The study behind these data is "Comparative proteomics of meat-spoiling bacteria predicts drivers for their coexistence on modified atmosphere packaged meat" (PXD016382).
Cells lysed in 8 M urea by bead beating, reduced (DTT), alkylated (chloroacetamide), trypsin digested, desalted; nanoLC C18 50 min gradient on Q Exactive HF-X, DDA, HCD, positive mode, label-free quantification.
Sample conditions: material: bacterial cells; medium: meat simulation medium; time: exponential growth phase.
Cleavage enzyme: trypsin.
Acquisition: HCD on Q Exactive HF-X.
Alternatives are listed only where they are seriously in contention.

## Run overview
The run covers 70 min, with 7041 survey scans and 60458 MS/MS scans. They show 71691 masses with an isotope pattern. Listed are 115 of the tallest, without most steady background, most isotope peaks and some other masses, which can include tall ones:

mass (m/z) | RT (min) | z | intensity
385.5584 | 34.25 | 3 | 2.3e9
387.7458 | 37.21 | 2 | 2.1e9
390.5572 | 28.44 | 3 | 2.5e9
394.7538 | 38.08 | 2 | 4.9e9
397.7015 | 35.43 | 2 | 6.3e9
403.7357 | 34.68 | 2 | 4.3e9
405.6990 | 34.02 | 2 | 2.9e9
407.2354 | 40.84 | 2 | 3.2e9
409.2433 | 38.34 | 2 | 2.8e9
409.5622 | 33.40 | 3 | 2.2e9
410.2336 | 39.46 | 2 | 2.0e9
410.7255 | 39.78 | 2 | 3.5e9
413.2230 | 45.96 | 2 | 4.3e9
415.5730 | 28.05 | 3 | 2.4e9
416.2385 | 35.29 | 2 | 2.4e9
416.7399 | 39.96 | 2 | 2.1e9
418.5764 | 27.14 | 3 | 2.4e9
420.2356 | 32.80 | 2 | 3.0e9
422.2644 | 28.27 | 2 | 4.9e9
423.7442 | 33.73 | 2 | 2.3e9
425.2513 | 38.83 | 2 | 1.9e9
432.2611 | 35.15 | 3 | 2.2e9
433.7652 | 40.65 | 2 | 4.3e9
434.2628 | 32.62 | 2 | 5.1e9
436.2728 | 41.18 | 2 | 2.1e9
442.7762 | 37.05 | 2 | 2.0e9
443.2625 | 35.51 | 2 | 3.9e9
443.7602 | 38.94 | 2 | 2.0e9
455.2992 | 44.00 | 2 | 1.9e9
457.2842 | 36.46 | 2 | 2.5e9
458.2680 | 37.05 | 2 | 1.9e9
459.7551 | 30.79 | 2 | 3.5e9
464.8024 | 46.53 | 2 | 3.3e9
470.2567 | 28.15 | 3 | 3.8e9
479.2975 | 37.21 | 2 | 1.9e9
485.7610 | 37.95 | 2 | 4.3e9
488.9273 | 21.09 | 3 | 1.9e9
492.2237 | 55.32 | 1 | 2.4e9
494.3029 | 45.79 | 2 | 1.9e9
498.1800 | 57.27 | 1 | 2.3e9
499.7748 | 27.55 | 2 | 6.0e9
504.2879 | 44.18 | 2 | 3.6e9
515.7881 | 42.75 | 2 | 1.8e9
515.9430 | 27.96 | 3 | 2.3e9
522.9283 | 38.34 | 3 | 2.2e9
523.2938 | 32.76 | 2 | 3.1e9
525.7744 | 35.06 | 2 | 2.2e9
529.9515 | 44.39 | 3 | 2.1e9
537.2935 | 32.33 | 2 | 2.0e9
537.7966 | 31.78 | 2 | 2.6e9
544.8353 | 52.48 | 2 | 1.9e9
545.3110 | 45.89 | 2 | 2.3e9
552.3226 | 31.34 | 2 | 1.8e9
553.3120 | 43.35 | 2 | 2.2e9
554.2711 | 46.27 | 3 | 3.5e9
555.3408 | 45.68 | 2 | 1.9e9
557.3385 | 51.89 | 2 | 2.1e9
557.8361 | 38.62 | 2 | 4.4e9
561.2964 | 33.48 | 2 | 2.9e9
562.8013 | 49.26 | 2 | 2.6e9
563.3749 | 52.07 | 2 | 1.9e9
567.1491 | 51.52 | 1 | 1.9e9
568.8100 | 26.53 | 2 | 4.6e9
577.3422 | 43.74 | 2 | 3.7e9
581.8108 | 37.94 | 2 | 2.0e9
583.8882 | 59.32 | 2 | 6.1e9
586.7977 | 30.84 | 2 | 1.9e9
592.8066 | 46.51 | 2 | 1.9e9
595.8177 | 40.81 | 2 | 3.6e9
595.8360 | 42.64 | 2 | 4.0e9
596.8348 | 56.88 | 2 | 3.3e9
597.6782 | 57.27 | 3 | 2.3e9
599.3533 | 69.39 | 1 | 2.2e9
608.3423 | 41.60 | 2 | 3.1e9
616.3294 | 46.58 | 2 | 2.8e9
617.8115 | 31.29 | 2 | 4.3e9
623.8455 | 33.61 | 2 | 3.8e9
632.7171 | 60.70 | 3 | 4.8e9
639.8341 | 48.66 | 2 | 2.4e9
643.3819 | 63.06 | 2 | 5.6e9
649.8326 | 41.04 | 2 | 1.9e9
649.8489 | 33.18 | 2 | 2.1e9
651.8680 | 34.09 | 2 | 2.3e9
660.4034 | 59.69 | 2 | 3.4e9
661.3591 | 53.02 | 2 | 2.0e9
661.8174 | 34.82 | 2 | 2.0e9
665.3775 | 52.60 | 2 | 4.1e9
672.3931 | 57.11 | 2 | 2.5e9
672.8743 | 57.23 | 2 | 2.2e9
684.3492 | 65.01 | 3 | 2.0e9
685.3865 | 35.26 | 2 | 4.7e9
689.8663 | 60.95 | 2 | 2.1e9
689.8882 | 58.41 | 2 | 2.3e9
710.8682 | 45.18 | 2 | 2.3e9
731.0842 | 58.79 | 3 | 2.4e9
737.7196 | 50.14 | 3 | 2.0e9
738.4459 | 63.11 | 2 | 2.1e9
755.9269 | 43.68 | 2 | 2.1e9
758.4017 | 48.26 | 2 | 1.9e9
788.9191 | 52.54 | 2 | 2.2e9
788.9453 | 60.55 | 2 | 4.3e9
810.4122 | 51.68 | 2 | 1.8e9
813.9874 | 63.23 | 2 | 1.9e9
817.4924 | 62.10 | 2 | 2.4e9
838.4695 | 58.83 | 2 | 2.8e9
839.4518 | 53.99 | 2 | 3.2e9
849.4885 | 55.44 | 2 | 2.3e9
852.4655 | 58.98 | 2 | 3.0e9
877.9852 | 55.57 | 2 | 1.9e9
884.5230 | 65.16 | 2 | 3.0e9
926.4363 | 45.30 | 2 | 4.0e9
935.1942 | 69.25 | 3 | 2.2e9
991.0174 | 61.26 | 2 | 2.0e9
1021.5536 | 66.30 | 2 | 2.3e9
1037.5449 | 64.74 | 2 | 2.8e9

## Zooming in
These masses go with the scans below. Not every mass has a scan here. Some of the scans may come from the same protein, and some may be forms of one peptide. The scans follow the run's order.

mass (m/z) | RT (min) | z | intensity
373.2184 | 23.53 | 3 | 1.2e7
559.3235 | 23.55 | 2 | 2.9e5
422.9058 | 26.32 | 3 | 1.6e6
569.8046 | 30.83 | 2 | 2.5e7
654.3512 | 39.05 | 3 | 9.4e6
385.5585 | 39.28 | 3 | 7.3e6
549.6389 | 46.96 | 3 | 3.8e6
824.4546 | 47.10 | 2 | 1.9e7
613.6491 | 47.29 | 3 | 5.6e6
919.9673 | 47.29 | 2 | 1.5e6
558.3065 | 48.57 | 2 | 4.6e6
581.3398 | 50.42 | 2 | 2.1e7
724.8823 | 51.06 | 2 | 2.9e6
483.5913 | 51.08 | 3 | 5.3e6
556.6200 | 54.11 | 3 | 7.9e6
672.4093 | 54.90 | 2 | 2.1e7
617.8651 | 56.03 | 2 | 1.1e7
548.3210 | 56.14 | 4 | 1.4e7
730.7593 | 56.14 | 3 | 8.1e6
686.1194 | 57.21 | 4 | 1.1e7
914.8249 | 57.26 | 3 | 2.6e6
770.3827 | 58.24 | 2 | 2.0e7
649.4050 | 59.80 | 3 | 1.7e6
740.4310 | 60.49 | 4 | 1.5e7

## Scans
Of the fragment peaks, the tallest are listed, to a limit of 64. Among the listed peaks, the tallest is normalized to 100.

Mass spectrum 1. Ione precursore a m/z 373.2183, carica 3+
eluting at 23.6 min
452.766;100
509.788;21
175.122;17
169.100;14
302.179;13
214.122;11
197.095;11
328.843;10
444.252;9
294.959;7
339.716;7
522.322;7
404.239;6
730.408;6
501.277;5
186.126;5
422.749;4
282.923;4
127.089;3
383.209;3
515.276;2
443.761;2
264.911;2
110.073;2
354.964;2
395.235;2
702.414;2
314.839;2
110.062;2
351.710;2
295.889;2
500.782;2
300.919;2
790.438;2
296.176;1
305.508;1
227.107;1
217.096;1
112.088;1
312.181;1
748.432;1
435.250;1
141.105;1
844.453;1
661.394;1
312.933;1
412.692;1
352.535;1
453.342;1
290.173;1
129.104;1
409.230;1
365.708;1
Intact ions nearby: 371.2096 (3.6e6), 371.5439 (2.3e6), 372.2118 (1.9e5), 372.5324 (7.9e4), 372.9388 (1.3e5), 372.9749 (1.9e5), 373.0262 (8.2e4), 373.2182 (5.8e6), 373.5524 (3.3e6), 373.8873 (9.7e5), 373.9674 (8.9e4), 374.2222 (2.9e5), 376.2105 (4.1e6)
Assigned peaks:
| m/z | ion |
|---|---|
| 175.122 | y(1) +R |
| 312.181 | y(2) +H |
| 522.322 | y(4) +PL |
| 339.716 | y(5)++ +R |
| 404.239 | y(6)++ +E |
| 452.766 | y(7)++ +P |
| 302.179 | y(7)+++ |
| 509.788 | y(8)++ +N |
| 214.122 | b(2) +VN |
| 661.394 | y(5)-NH3 |
| 790.438 | y(6)-NH3 |
| 395.235 | y(6)-H2O++ |
| 443.761 | y(7)-H2O++ |
| 444.252 | y(7)-NH3++ |
| 500.782 | y(8)-H2O++ |
| 501.277 | y(8)-NH3++ |
| 197.095 | b(2)-NH3 |
| 186.126 | a(2) |
| 227.107 | int PE |
| 383.209 | int PER |
| 730.408 | int PERPLH |
| 110.073 | imm H |
| 112.088 | imm R-NH3 |
Rank 1: VNPERPLHR [99%]

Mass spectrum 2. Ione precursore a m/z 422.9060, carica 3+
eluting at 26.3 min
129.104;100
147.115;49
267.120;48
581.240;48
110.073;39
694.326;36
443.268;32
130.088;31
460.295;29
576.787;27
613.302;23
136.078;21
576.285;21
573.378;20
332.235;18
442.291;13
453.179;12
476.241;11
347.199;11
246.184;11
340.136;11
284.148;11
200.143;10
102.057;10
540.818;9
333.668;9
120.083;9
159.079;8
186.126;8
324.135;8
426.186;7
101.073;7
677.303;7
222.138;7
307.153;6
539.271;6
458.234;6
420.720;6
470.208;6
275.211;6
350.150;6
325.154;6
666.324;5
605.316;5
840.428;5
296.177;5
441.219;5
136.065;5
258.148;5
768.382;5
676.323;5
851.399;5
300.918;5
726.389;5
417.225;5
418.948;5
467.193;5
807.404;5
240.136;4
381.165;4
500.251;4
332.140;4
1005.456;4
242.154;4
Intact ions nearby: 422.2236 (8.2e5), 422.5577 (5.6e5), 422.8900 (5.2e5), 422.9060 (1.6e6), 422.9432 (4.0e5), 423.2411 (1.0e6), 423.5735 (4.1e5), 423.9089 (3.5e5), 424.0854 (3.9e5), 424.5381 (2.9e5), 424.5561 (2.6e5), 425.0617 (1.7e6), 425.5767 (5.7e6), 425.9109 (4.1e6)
Assigned peaks:
| m/z | ion |
|---|---|
| 147.115 | y(1) +K |
| 275.211 | y(2) +K |
| 332.235 | y(3) +G |
| 460.295 | y(4) +Q |
| 573.378 | y(5) +L |
| 540.818 | y(9)++ |
| 324.135 | b(3) +DAH |
| 453.179 | b(4) +E |
| 581.240 | b(5) +Q |
| 694.326 | b(6) +L |
| 807.404 | b(7) +L |
| 129.104 | y(1)-H2O |
| 130.088 | y(1)-NH3 |
| 443.268 | y(4)-NH3 |
| 222.138 | y(4)-NH3++ |
| 677.303 | b(6)-NH3 |
| 159.079 | a(2) |
| 417.225 | prec-NH3+++ |
| 186.126 | int GK |
| 242.154 | int QL |
| 101.073 | imm Q |
| 102.057 | imm E |
| 110.073 | imm H |
Rank 1: DAHEQLLQGKK [99%]

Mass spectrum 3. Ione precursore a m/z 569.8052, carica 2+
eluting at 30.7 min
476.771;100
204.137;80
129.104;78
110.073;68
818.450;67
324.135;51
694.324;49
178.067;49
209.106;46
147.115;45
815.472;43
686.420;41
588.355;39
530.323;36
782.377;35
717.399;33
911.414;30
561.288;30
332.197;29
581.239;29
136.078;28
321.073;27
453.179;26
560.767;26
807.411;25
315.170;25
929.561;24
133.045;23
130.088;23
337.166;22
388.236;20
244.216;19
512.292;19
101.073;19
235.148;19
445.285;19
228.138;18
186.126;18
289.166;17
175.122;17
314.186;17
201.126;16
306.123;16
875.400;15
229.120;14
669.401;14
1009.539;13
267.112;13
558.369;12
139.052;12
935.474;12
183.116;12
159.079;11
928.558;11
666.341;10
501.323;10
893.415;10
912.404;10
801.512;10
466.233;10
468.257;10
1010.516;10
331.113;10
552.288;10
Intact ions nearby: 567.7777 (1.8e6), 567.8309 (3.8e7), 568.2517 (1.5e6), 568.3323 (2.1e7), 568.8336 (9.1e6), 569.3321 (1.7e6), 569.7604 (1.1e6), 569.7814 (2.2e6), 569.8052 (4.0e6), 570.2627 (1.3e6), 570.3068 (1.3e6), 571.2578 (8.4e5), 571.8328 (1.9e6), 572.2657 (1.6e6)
Relative to scan 2, the neutral mass is about 128.10 Da lighter. Shared peaks include scan 2's b(3), b(4), b(5), b(6), b(7) and y(1). Shifted by that mass, divided by the ion's charge: that scan's y(3) to 204.137 (y(2) here), y(4) to 332.197 (y(3) here), y(5) to 445.285 (y(4) here), y(9)++ to 476.771 (y(8)++ here).
Assigned peaks:
| m/z | ion |
|---|---|
| 147.115 | y(1) +K |
| 204.137 | y(2) +G |
| 332.197 | y(3) +Q |
| 445.285 | y(4) +L |
| 558.369 | y(5) +L |
| 815.472 | y(7) +EQ |
| 476.771 | y(8)++ +H |
| 512.292 | y(9)++ +A |
| 324.135 | b(3) +DAH |
| 453.179 | b(4) +E |
| 581.239 | b(5) +Q |
| 694.324 | b(6) +L |
| 807.411 | b(7) +L |
| 935.474 | b(8) +Q |
| 129.104 | y(1)-H2O |
| 130.088 | y(1)-NH3 |
| 186.126 | y(2)-H2O |
| 314.186 | y(3)-H2O |
| 315.170 | y(3)-NH3 |
| 669.401 | y(6)-NH3 |
| 468.257 | y(8)-NH3++ |
| 306.123 | b(3)-H2O |
| 159.079 | a(2) |
| 561.288 | prec-NH3++ |
| 209.106 | int AH |
| 267.112 | int HE |
| 101.073 | imm Q |
| 110.073 | imm H |
Rank 1: DAHEQLLQGK [99%]
Looks chimeric with: C(cam)C(cam)TESLVNR (2+, m/z 569.76): y(1) 175.122, y(2) 289.166, b(2) 321.073, y(3) 388.236, y(4) 501.323, y(5) 588.355, y(6) 717.399, y(7) 818.450

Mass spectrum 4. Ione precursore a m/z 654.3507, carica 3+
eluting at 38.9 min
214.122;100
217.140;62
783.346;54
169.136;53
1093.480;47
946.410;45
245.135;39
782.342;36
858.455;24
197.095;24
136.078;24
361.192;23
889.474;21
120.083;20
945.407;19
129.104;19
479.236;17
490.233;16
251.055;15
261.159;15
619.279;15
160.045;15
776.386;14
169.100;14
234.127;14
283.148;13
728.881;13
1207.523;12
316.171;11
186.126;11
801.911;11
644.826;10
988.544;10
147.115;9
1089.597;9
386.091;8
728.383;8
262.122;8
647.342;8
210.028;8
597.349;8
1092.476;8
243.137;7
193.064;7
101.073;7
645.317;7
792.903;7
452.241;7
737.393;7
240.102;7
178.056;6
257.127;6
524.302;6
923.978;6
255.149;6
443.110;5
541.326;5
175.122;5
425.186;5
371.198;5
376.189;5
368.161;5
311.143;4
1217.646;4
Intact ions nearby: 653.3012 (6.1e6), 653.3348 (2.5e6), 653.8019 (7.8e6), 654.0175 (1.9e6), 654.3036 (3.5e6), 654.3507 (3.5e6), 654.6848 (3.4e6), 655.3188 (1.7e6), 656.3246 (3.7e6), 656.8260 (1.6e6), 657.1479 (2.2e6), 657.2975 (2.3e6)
Assigned peaks:
| m/z | ion |
|---|---|
| 147.115 | y(1) +K |
| 647.342 | y(5) |
| 776.386 | y(6) +E |
| 889.474 | y(7) +I |
| 988.544 | y(8) +V |
| 1089.597 | y(9) +T |
| 1217.646 | y(10) +Q |
| 737.393 | y(12)++ +QQ |
| 801.911 | y(13)++ +E |
| 858.455 | y(14)++ +I |
| 923.978 | y(15)++ +M |
| 245.135 | b(2) +LM |
| 129.104 | y(1)-H2O |
| 728.383 | y(12)-H2O++ |
| 728.881 | y(12)-NH3++ |
| 792.903 | y(13)-H2O++ |
| 217.140 | a(2) |
| 371.198 | int IEQ |
| 101.073 | imm Q |
Rank 1: LMIEQQQTVIENEKEK picked at isotope +1 [99%]

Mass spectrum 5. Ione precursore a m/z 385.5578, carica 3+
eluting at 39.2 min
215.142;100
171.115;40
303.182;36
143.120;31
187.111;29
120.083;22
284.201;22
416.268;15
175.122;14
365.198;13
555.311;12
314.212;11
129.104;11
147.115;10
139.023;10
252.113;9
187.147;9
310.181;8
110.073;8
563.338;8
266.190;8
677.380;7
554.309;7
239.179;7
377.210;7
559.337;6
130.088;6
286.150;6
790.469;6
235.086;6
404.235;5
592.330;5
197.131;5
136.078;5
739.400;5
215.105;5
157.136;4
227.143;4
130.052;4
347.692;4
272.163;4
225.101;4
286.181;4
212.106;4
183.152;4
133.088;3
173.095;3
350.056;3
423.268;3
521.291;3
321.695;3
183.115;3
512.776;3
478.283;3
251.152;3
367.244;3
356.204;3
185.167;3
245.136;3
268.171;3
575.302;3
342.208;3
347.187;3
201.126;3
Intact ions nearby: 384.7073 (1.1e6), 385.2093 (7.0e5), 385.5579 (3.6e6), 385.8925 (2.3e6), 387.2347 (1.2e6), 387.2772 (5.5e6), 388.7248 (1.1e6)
Assigned peaks:
| m/z | ion |
|---|---|
| 175.122 | y(1) +R |
| 303.182 | y(2) +Q |
| 416.268 | y(3) +I |
| 563.338 | y(4) +F |
| 677.380 | y(5) +N |
| 790.469 | y(6) +I |
| 521.291 | y(8)++ +NH |
| 365.198 | b(3) +LNH |
| 478.283 | b(4) +I |
| 592.330 | b(5) +N |
| 739.400 | b(6) +F |
| 512.776 | y(8)-NH3++ |
| 347.187 | b(3)-H2O |
| 575.302 | b(5)-NH3 |
| 110.073 | imm H |
| 120.083 | imm F |
Rank 1: LNHINFIQR [99%]

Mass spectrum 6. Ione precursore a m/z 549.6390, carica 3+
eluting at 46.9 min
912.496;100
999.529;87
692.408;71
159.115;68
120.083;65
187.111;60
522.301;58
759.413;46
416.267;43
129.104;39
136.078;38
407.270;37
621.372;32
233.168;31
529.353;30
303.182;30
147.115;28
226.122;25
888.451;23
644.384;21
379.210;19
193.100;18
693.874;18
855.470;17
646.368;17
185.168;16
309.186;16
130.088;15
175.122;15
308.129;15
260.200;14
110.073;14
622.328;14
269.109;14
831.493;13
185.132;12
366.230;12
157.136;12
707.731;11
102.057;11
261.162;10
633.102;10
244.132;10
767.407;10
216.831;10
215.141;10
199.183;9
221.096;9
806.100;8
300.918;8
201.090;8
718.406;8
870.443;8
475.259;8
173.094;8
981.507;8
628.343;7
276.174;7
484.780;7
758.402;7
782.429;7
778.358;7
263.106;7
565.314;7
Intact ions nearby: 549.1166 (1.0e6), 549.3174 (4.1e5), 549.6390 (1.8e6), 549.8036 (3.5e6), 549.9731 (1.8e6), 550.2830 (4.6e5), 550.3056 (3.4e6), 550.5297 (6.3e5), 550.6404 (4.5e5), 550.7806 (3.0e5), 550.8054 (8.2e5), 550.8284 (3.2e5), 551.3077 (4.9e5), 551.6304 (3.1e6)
Assigned peaks:
| m/z | ion |
|---|---|
| 175.122 | y(1) +R |
| 303.182 | y(2) +Q |
| 416.267 | y(3) +I |
| 529.353 | y(4) +L |
| 644.384 | y(5) +D |
| 759.413 | y(6) +D |
| 888.451 | y(7) +E |
| 693.874 | y(11)++ |
| 767.407 | y(12)++ +F |
| 261.162 | b(2) +LF |
| 646.368 | b(5) +KQE |
| 870.443 | y(7)-H2O |
| 758.402 | y(12)-H2O++ |
| 628.343 | b(5)-H2O |
| 233.168 | a(2) |
| 102.057 | imm E |
| 120.083 | imm F |
Rank 1: LFKQELEDDLIQR [99%]

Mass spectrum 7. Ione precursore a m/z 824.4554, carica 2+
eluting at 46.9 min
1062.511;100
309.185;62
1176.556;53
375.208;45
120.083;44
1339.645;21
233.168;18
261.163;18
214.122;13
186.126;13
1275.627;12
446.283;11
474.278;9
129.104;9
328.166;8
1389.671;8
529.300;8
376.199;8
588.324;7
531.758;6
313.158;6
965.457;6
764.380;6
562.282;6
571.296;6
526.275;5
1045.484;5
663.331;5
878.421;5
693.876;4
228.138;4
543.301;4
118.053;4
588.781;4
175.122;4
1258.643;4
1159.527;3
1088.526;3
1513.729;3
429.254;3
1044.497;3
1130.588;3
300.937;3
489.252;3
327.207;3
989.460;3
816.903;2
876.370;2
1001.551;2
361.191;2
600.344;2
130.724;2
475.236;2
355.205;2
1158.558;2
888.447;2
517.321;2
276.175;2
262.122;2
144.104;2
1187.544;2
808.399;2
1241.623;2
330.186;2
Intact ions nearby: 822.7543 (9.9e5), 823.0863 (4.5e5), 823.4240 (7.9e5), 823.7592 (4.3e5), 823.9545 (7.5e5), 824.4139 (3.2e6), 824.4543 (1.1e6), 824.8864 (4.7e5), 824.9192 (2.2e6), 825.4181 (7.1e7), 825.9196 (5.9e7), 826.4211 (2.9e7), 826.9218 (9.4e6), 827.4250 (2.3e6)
Assigned peaks:
| m/z | ion |
|---|---|
| 175.122 | y(1) +R |
| 888.447 | y(7) |
| 1130.588 | y(9) +EL |
| 1258.643 | y(10) +Q |
| 693.876 | y(11)++ +K |
| 261.163 | b(2) +LF |
| 517.321 | b(4) +KQ |
| 1241.623 | y(10)-NH3 |
| 233.168 | a(2) |
| 120.083 | imm F |
Rank 1: LFKQELEDDLIQR picked at isotope +1 [50%]

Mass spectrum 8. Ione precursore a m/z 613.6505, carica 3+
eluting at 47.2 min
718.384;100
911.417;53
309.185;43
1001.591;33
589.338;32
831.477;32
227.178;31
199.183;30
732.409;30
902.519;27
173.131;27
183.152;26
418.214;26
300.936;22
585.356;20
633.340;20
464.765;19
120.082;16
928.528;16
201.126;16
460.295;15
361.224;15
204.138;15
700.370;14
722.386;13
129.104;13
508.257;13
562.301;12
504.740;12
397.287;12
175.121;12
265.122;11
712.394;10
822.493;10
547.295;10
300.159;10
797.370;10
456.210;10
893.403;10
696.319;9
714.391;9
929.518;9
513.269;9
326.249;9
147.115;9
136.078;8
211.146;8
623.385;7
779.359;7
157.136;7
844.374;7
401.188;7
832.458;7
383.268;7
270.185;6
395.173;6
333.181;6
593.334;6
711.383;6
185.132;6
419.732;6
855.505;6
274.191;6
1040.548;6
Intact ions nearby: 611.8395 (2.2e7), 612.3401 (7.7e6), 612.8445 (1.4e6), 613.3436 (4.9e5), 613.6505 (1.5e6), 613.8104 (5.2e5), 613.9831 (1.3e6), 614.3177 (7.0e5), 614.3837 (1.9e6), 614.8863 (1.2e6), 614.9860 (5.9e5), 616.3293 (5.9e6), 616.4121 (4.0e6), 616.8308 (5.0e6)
Assigned peaks:
| m/z | ion |
|---|---|
| 175.121 | y(1) +R |
| 274.191 | y(2) +V |
| 361.224 | y(3) +S |
| 460.295 | y(4) +V |
| 589.338 | y(5) +E |
| 718.384 | y(6) +E |
| 831.477 | y(7) +I |
| 928.528 | y(8) +P |
| 464.765 | y(8)++ |
| 395.173 | b(4) |
| 508.257 | b(5) +I |
| 696.319 | b(7) +GM |
| 797.370 | b(8) +T |
| 911.417 | b(9) +N |
| 456.210 | b(9)++ |
| 504.740 | b(10)++ +P |
| 700.370 | y(6)-H2O |
| 513.269 | y(9)-NH3++ |
| 779.359 | b(8)-H2O |
| 893.403 | b(9)-H2O |
Rank 1: AADHIGMTNPIEEVSVR [99%]
Looks chimeric with: IIVAVVASNVSR (2+, m/z 614.38): b(2) 227.178, b(3) 326.249, b(4) 397.287, y(5) 562.301, y(6) 633.340, y(7) 732.409, y(9) 902.519, y(10) 1001.591

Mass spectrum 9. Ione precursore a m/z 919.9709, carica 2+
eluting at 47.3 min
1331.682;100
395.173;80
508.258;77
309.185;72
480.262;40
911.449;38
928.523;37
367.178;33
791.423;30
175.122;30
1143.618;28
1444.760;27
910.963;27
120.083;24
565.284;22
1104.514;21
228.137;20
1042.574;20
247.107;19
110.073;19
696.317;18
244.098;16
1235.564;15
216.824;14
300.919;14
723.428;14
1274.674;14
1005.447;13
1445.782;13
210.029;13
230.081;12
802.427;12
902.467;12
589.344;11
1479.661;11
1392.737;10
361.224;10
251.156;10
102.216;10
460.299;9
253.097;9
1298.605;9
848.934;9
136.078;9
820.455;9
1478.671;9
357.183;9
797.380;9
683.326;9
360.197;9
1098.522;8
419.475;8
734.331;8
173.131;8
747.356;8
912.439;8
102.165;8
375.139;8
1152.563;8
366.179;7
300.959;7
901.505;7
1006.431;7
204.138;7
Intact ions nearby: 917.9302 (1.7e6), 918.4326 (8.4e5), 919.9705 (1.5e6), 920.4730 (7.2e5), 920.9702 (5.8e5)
Same neutral mass as scan 8, at another charge and at about the same time. Recurring here: scan 8's b(5), b(7), b(8), y(1), y(3), y(4), y(5) and y(8).
Assigned peaks:
| m/z | ion |
|---|---|
| 175.122 | y(1) +R |
| 361.224 | y(3) +SV |
| 460.299 | y(4) +V |
| 589.344 | y(5) +E |
| 928.523 | y(8) +PIE |
| 1042.574 | y(9) +N |
| 1143.618 | y(10) +T |
| 1274.674 | y(11) +M |
| 1331.682 | y(12) +G |
| 1444.760 | y(13) +I |
| 791.423 | y(14)++ +H |
| 848.934 | y(15)++ +D |
| 395.173 | b(4) |
| 508.258 | b(5) +I |
| 565.284 | b(6) +G |
| 696.317 | b(7) +M |
| 797.380 | b(8) +T |
| 367.178 | a(4) |
| 480.262 | a(5) |
| 910.963 | prec-H2O++ |
| 911.449 | prec-NH3++ |
| 251.156 | int HI |
| 253.097 | int DH |
| 366.179 | int DHI |
| 110.073 | imm H |
Rank 1: AADHIGMTNPIEEVSVR [99%]

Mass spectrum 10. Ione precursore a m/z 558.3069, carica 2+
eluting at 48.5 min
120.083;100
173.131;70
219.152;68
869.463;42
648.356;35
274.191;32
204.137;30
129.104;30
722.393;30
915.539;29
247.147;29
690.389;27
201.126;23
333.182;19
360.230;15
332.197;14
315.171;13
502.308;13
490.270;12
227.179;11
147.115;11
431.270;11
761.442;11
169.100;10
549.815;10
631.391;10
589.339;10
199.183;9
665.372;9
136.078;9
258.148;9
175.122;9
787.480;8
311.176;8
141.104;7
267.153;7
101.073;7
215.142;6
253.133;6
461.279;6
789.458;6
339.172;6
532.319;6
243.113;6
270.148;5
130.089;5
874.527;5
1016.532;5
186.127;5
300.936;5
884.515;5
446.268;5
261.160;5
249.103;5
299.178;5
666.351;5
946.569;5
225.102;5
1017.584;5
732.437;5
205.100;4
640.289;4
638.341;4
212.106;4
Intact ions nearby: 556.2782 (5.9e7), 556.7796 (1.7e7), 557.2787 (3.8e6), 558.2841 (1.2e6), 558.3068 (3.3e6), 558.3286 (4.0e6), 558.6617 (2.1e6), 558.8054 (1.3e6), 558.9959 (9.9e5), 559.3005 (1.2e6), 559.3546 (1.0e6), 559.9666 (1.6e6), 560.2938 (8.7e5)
Assigned peaks:
| m/z | ion |
|---|---|
| 147.115 | y(1) +K |
| 204.137 | y(2) +G |
| 360.230 | y(4) +GV |
| 431.270 | y(5) +A |
| 502.308 | y(6) +A |
| 665.372 | y(7) +Y |
| 722.393 | y(8) +G |
| 869.463 | y(9) +F |
| 1016.532 | y(10) +F |
| 247.147 | b(2) +VF |
| 129.104 | y(1)-H2O |
| 130.089 | y(1)-NH3 |
| 186.127 | y(2)-H2O |
| 219.152 | a(2) |
| 205.100 | int FG |
| 299.178 | int AAGV |
| 120.083 | imm F |
| 136.078 | imm Y |
Rank 1: VFFGYAAGVGK [99%]
Looks chimeric with: LKNPNLGFVTVTDVR (3+, m/z 558.33): y(1) 175.122, y(2) 274.191, y(4) 490.270, y(5) 589.339, y(6) 690.389, y(7) 789.458, b(8) 884.515

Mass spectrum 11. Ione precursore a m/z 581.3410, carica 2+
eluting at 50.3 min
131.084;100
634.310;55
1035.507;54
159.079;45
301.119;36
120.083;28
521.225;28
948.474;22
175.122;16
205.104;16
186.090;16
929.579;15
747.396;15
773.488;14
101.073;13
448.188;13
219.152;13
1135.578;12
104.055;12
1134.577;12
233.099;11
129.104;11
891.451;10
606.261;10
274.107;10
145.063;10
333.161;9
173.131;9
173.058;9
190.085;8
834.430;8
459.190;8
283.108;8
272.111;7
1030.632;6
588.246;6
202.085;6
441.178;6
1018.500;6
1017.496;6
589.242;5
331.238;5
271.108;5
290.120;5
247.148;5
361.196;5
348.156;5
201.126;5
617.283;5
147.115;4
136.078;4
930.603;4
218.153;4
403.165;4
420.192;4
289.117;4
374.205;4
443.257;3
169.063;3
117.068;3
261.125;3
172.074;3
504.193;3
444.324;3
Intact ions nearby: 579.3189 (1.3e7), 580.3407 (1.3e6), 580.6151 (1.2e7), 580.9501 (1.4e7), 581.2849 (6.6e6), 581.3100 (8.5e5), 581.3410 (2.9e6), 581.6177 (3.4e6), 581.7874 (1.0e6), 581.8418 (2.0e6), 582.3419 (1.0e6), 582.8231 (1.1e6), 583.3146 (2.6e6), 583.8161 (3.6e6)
Assigned peaks:
| m/z | ion |
|---|---|
| 147.115 | y(1) +K |
| 218.153 | y(2) +A |
| 331.238 | y(3) +I |
| 444.324 | y(4) +I |
| 773.488 | y(7) +TDI |
| 929.579 | y(9) +GV |
| 1030.632 | y(10) +T |
| 233.099 | b(2) +MT |
| 290.120 | b(3) +G |
| 129.104 | y(1)-H2O |
| 201.126 | y(2)-NH3 |
| 272.111 | b(3)-H2O |
| 205.104 | a(2) |
| 104.055 | imm M |
Rank 1: MTGVTDIIIAK [90%]

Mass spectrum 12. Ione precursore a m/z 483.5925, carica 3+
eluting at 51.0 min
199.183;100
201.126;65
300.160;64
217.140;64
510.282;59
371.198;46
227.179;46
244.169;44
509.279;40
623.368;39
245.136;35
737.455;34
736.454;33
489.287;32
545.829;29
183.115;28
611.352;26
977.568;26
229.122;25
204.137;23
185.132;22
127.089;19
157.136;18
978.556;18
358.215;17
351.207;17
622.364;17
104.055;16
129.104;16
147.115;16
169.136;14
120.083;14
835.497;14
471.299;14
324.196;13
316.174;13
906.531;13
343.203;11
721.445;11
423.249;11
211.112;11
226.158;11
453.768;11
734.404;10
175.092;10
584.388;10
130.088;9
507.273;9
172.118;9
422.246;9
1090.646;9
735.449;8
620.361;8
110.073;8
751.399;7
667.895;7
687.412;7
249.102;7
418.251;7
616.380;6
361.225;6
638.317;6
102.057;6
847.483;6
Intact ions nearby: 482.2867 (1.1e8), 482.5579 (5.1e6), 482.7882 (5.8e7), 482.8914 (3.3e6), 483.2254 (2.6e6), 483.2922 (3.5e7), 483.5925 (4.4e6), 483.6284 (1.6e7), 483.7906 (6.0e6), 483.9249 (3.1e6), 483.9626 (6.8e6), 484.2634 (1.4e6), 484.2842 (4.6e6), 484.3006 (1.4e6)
Assigned peaks:
| m/z | ion |
|---|---|
| 147.115 | y(1) +K |
| 687.412 | y(6) |
| 130.088 | y(1)-NH3 |
| 175.092 | a(2) |
| 104.055 | imm M |
| 110.073 | imm H |
| 120.083 | imm F |
Rank 1: AMQHFFALENLK [55%]

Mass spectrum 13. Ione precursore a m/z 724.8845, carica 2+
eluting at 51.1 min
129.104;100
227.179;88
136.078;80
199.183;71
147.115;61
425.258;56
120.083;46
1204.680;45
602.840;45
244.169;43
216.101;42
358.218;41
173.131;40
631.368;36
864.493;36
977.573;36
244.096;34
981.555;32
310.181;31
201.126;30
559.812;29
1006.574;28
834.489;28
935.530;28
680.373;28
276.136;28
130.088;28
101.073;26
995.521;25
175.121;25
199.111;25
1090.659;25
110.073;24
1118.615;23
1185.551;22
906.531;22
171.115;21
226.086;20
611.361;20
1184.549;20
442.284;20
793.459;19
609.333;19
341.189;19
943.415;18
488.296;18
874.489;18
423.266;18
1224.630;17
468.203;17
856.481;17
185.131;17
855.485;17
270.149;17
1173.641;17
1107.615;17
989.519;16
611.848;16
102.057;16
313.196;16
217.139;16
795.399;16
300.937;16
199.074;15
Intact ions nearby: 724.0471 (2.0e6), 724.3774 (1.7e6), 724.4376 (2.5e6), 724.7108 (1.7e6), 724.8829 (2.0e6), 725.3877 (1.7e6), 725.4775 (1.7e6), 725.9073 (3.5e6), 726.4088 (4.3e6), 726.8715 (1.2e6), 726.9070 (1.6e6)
Assigned peaks:
| m/z | ion |
|---|---|
| 147.115 | y(1) +K |
| 834.489 | y(7) |
| 981.555 | y(8) +F |
| 1118.615 | y(9) +H |
| 559.812 | y(9)++ |
| 129.104 | y(1)-H2O |
| 130.088 | y(1)-NH3 |
| 101.073 | imm Q |
| 102.057 | imm E |
| 110.073 | imm H |
| 120.083 | imm F |
Rank 1: AMQHFFALENLK [90%]
Looks chimeric with: ILMLAANHILNPK (2+, m/z 724.44): b(2) 227.179, y(2) 244.169, b(8) 864.493, y(8) 906.531, b(9) 977.573, b(10) 1090.659

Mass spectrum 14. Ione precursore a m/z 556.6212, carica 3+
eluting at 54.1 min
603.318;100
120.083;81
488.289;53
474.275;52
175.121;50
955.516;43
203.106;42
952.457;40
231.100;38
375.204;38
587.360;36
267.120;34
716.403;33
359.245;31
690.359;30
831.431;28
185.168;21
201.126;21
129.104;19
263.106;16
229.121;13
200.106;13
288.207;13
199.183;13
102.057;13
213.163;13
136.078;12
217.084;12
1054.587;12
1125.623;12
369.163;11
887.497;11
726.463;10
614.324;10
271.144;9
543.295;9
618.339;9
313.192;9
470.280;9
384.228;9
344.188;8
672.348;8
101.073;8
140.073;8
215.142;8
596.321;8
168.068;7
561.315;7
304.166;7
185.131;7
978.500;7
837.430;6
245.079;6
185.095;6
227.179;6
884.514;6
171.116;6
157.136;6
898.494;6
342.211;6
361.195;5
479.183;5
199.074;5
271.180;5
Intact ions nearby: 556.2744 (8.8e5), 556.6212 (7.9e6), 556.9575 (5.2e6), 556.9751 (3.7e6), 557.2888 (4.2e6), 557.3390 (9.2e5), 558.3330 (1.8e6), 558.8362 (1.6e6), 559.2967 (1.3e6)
Assigned peaks:
| m/z | ion |
|---|---|
| 175.121 | y(1) +R |
| 288.207 | y(2) +L |
| 359.245 | y(3) +A |
| 488.289 | y(4) +E |
| 603.318 | y(5) +D |
| 716.403 | y(6) +L |
| 831.431 | y(7) +D |
| 978.500 | y(8) +F |
| 361.195 | b(3) +KMT |
| 561.315 | b(5) +LS |
| 690.359 | b(6) +E |
| 837.430 | b(7) +F |
| 952.457 | b(8) +D |
| 271.180 | y(2)-NH3 |
| 470.280 | y(4)-H2O |
| 672.348 | b(6)-H2O |
| 157.136 | int AL-CO |
| 185.131 | int AL |
| 199.074 | int SE-H2O |
| 201.126 | int LS |
| 215.142 | int TL |
| 217.084 | int SE |
| 229.121 | int DL |
| 245.079 | int DE |
| 263.106 | int FD |
| 479.183 | int SEFD |
| 102.057 | imm E |
| 120.083 | imm F |
Rank 1: KMTLSEFDLDEALR [99%]

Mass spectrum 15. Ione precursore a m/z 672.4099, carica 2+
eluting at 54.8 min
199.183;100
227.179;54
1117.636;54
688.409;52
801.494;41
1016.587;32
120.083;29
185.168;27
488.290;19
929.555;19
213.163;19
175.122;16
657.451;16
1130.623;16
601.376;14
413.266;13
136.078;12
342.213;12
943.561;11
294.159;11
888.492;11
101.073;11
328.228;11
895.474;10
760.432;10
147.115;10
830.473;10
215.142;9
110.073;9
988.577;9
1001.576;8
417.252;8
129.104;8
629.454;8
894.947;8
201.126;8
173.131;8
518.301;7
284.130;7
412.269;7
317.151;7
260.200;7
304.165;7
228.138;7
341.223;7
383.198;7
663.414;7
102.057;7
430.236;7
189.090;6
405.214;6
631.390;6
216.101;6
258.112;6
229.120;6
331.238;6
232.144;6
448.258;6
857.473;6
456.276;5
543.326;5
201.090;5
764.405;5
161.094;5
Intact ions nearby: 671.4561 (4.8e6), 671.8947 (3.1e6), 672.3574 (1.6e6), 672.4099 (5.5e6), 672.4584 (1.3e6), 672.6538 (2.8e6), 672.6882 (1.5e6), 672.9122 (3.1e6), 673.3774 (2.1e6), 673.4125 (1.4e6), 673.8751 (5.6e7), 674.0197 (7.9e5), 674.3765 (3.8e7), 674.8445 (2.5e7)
Assigned peaks:
| m/z | ion |
|---|---|
| 175.122 | y(1) +R |
| 304.165 | y(2) +E |
| 417.252 | y(3) +L |
| 488.290 | y(4) +A |
| 601.376 | y(5) +L |
| 688.409 | y(6) +S |
| 801.494 | y(7) +L |
| 929.555 | y(8) +Q |
| 1016.587 | y(9) +S |
| 1117.636 | y(10) +T |
| 227.179 | b(2) +LL |
| 328.228 | b(3) +T |
| 543.326 | b(5) +SQ |
| 456.276 | y(8)-H2O++ |
| 199.183 | a(2) |
| 161.094 | int TS-CO |
| 173.131 | int LS-CO |
| 189.090 | int TS |
| 201.126 | int LS |
| 215.142 | int LT |
| 216.101 | int SQ |
| 317.151 | int TSQ |
| 430.236 | int LTSQ |
| 101.073 | imm Q |
| 102.057 | imm E |
Rank 1: LLTSQLSLALER [99%]
Looks chimeric with: IVELQEIITER (2+, m/z 671.89): b(2) 213.163, y(3) 405.214, y(4) 518.301, y(5) 631.390, y(6) 760.432, y(7) 888.492, y(8) 1001.576, y(9) 1130.623

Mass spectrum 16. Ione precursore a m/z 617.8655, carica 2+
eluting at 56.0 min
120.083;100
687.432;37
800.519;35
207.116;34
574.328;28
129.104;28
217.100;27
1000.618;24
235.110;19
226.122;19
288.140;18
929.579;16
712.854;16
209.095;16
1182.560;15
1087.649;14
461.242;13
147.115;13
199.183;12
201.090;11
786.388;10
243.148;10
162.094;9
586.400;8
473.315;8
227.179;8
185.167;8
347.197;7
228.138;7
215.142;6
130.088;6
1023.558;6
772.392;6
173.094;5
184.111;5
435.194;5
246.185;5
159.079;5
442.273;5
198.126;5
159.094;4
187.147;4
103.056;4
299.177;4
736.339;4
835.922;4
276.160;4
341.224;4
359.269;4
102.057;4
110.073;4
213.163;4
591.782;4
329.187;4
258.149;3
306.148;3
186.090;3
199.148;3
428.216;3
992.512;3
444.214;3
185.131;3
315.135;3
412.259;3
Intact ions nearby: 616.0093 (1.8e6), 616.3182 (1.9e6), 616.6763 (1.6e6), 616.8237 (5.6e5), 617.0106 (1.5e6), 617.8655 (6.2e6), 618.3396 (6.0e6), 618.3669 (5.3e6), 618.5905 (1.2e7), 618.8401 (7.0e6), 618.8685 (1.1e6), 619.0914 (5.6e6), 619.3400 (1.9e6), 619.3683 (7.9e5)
Assigned peaks:
| m/z | ion |
|---|---|
| 147.115 | y(1) +K |
| 246.185 | y(2) +V |
| 359.269 | y(3) +L |
| 473.315 | y(4) +N |
| 586.400 | y(5) +L |
| 929.579 | y(8) +ELT |
| 1000.618 | y(9) +A |
| 1087.649 | y(10) +S |
| 235.110 | b(2) +FS |
| 306.148 | b(3) +A |
| 435.194 | b(4) +E |
| 129.104 | y(1)-H2O |
| 130.088 | y(1)-NH3 |
| 217.100 | b(2)-H2O |
| 288.140 | b(3)-H2O |
| 207.116 | a(2) |
| 159.079 | int SA |
| 173.094 | int AE-CO |
| 185.167 | int LV-CO |
| 187.147 | int LT-CO |
| 201.090 | int AE |
| 213.163 | int LV |
| 215.142 | int LT |
| 228.138 | int LN |
| 329.187 | int TLN |
| 341.224 | int LNL |
| 442.273 | int LTLN |
| 102.057 | imm E |
| 120.083 | imm F |
Rank 1: FSAELTLNLVK [99%]

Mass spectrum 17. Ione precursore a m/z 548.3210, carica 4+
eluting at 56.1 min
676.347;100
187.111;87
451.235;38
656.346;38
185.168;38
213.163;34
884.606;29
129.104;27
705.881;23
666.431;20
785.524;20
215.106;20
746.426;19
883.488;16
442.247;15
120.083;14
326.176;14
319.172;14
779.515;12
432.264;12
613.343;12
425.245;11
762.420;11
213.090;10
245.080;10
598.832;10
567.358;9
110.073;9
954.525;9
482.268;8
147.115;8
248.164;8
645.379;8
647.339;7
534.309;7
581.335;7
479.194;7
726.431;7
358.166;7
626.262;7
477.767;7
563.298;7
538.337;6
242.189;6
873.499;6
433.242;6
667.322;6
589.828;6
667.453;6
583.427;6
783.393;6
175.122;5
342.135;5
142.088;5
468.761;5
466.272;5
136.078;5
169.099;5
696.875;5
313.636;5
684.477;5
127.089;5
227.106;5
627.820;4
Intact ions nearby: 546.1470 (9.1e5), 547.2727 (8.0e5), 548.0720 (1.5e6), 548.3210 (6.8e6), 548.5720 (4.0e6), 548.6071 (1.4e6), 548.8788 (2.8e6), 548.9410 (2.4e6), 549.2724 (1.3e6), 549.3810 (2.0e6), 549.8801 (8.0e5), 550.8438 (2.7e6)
Assigned peaks:
| m/z | ion |
|---|---|
| 175.122 | y(1) +R |
| 432.264 | y(4) +IGS |
| 645.379 | y(6) +NV |
| 746.426 | y(7) +T |
| 883.488 | y(8) +H |
| 442.247 | y(8)++ |
| 954.525 | y(9) +A |
| 477.767 | y(9)++ |
| 534.309 | y(10)++ +L |
| 598.832 | y(11)++ +E |
| 656.346 | y(12)++ +D |
| 705.881 | y(13)++ +V |
| 762.420 | y(14)++ +L |
| 242.189 | b(2) +LK |
| 567.358 | b(5) +PDI |
| 666.431 | b(6) +V |
| 779.515 | b(7) +L |
| 433.242 | y(8)-H2O++ |
| 468.761 | y(9)-H2O++ |
| 589.828 | y(11)-H2O++ |
| 647.339 | y(12)-H2O++ |
| 696.875 | y(13)-H2O++ |
| 326.176 | int PDI |
| 358.166 | int DEL |
| 425.245 | int PDIV |
| 451.235 | int ELAH |
| 110.073 | imm H |
Rank 1: LKPDIVLVDELAHTNVIGSR picked at isotope +1 [99%]

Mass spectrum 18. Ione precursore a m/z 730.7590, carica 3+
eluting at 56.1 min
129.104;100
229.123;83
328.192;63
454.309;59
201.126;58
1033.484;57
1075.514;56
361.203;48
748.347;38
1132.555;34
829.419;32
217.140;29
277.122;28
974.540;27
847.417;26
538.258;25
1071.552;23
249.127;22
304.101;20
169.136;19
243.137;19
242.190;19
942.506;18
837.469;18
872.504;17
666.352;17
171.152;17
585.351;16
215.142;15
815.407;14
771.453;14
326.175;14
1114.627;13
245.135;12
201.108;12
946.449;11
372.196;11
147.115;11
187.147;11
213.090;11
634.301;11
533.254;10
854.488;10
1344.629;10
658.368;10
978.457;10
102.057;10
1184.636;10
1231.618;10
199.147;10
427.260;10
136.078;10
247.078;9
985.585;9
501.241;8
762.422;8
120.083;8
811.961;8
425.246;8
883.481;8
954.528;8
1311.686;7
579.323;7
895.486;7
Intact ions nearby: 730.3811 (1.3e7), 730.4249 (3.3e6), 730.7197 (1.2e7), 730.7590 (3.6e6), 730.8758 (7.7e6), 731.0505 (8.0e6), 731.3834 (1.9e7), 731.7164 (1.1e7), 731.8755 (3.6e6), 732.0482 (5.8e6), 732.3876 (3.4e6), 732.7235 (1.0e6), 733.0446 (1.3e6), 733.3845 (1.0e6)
Assigned peaks:
| m/z | ion |
|---|---|
| 883.481 | y(8) |
| 954.528 | y(9) +A |
| 1311.686 | y(12) +DEL |
| 762.422 | y(14)++ +LV |
| 811.961 | y(15)++ +V |
| 974.540 | y(18)++ +PDI |
| 242.190 | b(2) +LK |
| 102.057 | imm E |
Rank 1: LKPDIVLVDELAHTNVIGSR picked at isotope +1 [65%]

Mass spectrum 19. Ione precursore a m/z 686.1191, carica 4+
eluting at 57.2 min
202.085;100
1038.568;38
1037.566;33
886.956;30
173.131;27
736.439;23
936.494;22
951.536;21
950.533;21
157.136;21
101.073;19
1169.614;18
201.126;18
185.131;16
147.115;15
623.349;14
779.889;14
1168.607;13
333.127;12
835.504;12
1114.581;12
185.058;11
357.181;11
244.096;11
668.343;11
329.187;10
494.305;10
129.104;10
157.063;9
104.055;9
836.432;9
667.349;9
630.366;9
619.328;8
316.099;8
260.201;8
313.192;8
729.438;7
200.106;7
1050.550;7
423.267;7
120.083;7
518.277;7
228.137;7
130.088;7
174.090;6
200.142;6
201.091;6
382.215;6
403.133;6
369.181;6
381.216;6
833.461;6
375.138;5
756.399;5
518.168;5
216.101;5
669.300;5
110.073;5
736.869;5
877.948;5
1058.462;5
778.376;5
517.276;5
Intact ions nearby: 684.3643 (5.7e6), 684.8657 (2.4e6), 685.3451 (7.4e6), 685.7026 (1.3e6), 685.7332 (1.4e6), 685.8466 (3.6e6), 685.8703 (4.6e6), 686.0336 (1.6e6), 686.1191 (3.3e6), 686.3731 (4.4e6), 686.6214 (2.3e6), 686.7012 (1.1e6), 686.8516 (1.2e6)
Assigned peaks:
| m/z | ion |
|---|---|
| 147.115 | y(1) +K |
| 381.216 | y(3) +YA |
| 518.277 | y(4) +H |
| 619.328 | y(5) +T |
| 833.461 | y(7) +TL |
| 779.889 | y(14)++ |
| 836.432 | y(15)++ +L |
| 886.956 | y(16)++ +T |
| 936.494 | y(17)++ +V |
| 1050.550 | y(19)++ +DI |
| 1114.581 | y(21)++ +GA |
| 185.131 | b(2) +LA |
| 313.192 | b(3) +Q |
| 756.399 | b(8) |
| 129.104 | y(1)-H2O |
| 130.088 | y(1)-NH3 |
| 200.142 | y(2)-H2O |
| 201.126 | y(2)-NH3 |
| 877.948 | y(16)-H2O++ |
| 382.215 | b(4)-H2O |
| 951.536 | b(10)-NH3 |
| 157.136 | a(2) |
| 244.096 | int GAD |
| 329.187 | int QSL |
| 357.181 | int LGAD |
| 101.073 | imm Q |
| 110.073 | imm H |
Rank 1: LAQSLGADIVTLSGHDTLDTLTHYAK picked at isotope +1 [99%]

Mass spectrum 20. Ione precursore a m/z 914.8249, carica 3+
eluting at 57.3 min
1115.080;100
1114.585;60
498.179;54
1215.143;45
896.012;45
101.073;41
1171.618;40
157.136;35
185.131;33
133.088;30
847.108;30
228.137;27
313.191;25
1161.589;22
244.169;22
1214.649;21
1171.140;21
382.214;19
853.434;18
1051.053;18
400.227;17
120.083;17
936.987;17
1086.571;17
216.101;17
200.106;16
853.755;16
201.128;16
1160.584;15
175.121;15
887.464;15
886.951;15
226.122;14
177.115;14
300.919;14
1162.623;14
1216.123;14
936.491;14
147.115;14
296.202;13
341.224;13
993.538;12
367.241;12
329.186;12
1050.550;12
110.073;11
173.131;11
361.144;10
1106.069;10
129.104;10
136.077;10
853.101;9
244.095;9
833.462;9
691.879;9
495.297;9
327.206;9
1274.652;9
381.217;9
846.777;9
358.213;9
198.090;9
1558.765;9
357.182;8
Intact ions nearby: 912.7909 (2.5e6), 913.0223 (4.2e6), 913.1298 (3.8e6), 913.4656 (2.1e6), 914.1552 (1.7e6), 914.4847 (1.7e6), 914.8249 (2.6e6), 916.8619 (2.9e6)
Assigned peaks:
| m/z | ion |
|---|---|
| 147.115 | y(1) +K |
| 381.217 | y(3) +YA |
| 833.462 | y(7) |
| 1162.623 | y(10) +TLD |
| 1558.765 | y(14) |
| 886.951 | y(16)++ +TL |
| 936.491 | y(17)++ +V |
| 1050.550 | y(19)++ +DI |
| 1114.585 | y(21)++ +GA |
| 1214.649 | y(23)++ +SL |
| 185.131 | b(2) +LA |
| 313.191 | b(3) +Q |
| 400.227 | b(4) +S |
| 129.104 | y(1)-H2O |
| 201.128 | y(2)-NH3 |
| 1106.069 | y(21)-NH3++ |
| 382.214 | b(4)-H2O |
| 495.297 | b(5)-H2O |
| 1171.618 | b(23)-H2O++ |
| 157.136 | a(2) |
| 244.095 | int GAD |
| 329.186 | int QSL |
| 357.182 | int LGAD |
| 101.073 | imm Q |
| 110.073 | imm H |
| 136.077 | imm Y |
| 936.987 | y(17)++ isotope |
| 1051.053 | y(19)++ isotope |
| 1115.080 | y(21)++ isotope |
| 1215.143 | y(23)++ isotope |
Rank 1: LAQSLGADIVTLSGHDTLDTLTHYAK picked at isotope +2 [90%]

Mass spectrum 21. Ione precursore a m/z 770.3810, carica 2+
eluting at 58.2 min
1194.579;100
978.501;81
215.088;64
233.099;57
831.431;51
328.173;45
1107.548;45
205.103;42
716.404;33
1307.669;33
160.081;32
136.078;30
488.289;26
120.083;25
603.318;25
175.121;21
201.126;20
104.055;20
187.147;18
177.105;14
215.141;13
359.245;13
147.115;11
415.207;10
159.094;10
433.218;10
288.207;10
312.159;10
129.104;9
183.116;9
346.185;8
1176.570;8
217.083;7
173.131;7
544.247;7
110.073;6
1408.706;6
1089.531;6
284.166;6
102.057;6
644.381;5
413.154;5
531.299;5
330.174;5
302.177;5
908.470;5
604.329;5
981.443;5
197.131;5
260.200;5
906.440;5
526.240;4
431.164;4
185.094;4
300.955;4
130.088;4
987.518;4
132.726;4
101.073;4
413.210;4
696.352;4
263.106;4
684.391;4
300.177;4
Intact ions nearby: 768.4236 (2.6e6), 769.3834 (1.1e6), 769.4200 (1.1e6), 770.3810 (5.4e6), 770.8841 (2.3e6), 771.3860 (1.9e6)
Relative to scan 14, this peptide measures about 128.09 Da lighter. Recurring here: scan 14's y(1), y(2), y(3), y(4), y(5), y(6), y(7) and y(8). Shifted by that mass: scan 14's b(3) to 233.099 (b(2) here), b(5) to 433.218 (b(4) here).
Assigned peaks:
| m/z | ion |
|---|---|
| 175.121 | y(1) +R |
| 288.207 | y(2) +L |
| 359.245 | y(3) +A |
| 488.289 | y(4) +E |
| 603.318 | y(5) +D |
| 716.404 | y(6) +L |
| 831.431 | y(7) +D |
| 978.501 | y(8) +F |
| 1107.548 | y(9) +E |
| 1194.579 | y(10) +S |
| 1307.669 | y(11) +L |
| 1408.706 | y(12) +T |
| 233.099 | b(2) +MT |
| 346.185 | b(3) +L |
| 433.218 | b(4) +S |
| 1089.531 | y(9)-H2O |
| 1176.570 | y(10)-H2O |
| 696.352 | y(12)-NH3++ |
| 215.088 | b(2)-H2O |
| 328.173 | b(3)-H2O |
| 415.207 | b(4)-H2O |
| 544.247 | b(5)-H2O |
| 205.103 | a(2) |
| 173.131 | int LS-CO |
| 183.116 | int LS-H2O |
| 187.147 | int TL-CO |
| 197.131 | int TL-H2O |
| 201.126 | int LS |
| 215.141 | int TL |
| 217.083 | int SE |
| 263.106 | int FD |
| 284.166 | int TLS-H2O |
| 302.177 | int TLS |
| 102.057 | imm E |
| 104.055 | imm M |
| 120.083 | imm F |
Rank 1: MTLSEFDLDEALR [99%]

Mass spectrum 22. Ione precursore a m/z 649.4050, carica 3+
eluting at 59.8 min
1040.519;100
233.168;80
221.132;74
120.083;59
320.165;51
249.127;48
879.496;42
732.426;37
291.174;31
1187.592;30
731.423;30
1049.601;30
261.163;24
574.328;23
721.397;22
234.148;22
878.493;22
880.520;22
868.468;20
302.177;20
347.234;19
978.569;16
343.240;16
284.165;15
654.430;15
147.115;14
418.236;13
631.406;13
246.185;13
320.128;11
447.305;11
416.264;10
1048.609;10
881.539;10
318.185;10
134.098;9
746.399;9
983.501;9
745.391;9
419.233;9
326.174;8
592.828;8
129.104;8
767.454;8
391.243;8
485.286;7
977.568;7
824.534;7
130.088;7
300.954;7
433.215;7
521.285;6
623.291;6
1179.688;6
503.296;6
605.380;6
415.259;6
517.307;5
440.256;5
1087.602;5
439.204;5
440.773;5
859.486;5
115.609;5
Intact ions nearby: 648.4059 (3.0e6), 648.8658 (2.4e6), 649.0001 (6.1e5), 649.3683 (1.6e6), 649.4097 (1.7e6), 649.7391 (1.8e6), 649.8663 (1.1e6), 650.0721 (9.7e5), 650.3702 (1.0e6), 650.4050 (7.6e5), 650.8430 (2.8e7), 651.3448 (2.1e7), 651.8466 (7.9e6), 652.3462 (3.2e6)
Assigned peaks:
| m/z | ion |
|---|---|
| 147.115 | y(1) +K |
| 246.185 | y(2) +V |
| 343.240 | y(3) +P |
| 654.430 | y(6) +PTI |
| 824.534 | y(8) +GI |
| 767.454 | b(7) |
| 440.773 | b(8)++ +L |
| 1179.688 | b(11) +LEG |
| 129.104 | y(1)-H2O |
| 130.088 | y(1)-NH3 |
| 120.083 | b(2)-NH3++ |
Rank 1: VRPETLALLEGIPTIPVK [90%]

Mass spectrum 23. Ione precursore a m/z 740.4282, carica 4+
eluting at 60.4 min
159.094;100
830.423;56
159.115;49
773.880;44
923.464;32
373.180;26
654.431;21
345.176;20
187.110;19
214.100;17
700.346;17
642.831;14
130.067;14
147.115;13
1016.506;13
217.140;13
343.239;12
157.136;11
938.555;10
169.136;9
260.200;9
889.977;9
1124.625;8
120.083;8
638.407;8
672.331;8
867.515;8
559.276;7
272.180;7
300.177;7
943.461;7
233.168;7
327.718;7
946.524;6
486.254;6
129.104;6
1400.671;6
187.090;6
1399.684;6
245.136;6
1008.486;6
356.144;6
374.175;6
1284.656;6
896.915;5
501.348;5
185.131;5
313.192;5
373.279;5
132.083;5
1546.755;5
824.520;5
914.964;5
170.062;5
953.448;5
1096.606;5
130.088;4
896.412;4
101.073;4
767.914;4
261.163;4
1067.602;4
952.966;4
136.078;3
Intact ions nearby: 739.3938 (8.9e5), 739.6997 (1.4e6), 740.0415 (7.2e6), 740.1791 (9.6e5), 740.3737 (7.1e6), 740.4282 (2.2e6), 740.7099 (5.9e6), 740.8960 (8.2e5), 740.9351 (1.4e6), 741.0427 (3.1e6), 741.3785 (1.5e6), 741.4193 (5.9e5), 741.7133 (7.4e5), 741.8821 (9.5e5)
Assigned peaks:
| m/z | ion |
|---|---|
| 147.115 | y(1) +K |
| 343.239 | y(3) +PV |
| 654.431 | y(6) +PTI |
| 327.718 | y(6)++ |
| 245.136 | b(2) +IM |
| 889.977 | b(16)++ |
| 946.524 | b(17)++ +L |
| 129.104 | y(1)-H2O |
| 130.088 | y(1)-NH3 |
| 217.140 | a(2) |
| 136.078 | imm Y |
Rank 1: IMAGYIEPHVRPETLALLEGIPTIPVK picked at isotope +1 [85%]

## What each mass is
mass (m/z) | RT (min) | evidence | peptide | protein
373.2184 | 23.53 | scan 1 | VNPERPLHR | kdpD
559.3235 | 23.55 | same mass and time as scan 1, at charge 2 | VNPERPLHR | kdpD
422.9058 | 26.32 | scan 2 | DAHEQLLQGKK | kdpD
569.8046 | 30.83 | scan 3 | DAHEQLLQGK | kdpD
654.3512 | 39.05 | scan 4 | LMIEQQQTVIENEKEK picked at isotope +1 | kdpD
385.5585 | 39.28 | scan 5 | LNHINFIQR | kdpD
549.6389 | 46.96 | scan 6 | LFKQELEDDLIQR | kdpD
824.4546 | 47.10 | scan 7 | LFKQELEDDLIQR picked at isotope +1 (uncertain) | kdpD, if the peptide is right
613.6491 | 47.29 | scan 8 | AADHIGMTNPIEEVSVR | kdpD
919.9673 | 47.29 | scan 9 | AADHIGMTNPIEEVSVR | kdpD
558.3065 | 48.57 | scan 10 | VFFGYAAGVGK | kdpD
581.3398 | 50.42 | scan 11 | MTGVTDIIIAK | kdpD
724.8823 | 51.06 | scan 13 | AMQHFFALENLK | kdpD
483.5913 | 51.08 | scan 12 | AMQHFFALENLK (uncertain) | kdpD, if the peptide is right
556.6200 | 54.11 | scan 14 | KMTLSEFDLDEALR | kdpD
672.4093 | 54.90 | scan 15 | LLTSQLSLALER | kdpD
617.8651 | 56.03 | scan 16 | FSAELTLNLVK | kdpD
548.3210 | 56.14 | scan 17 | LKPDIVLVDELAHTNVIGSR picked at isotope +1 | kdpD
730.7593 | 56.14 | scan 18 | LKPDIVLVDELAHTNVIGSR picked at isotope +1 (uncertain) | kdpD, if the peptide is right
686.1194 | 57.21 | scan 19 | LAQSLGADIVTLSGHDTLDTLTHYAK picked at isotope +1 | kdpD
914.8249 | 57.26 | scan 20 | LAQSLGADIVTLSGHDTLDTLTHYAK picked at isotope +2 | kdpD
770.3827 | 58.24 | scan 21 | MTLSEFDLDEALR | kdpD
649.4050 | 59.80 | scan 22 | VRPETLALLEGIPTIPVK | kdpD
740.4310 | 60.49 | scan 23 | IMAGYIEPHVRPETLALLEGIPTIPVK picked at isotope +1 | kdpD

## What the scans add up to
- Scans 1, 2, 3, 4, 5, 6, 8, 9, 10, 11, 13, 14, 15, 16, 17, 19, 20, 21, 22 and 23: 18 peptides of histidine kinase (kdpD, A0A1D2KNF9). These scans cover residues 29-39, 46-83, 89-122, 206-217, 227-243, 302-338, 348-360, 383-391, 622-630, 638-649, 652-667 and 701-711 of its 895 residues. Scans 7, 12 and 18 may belong here too.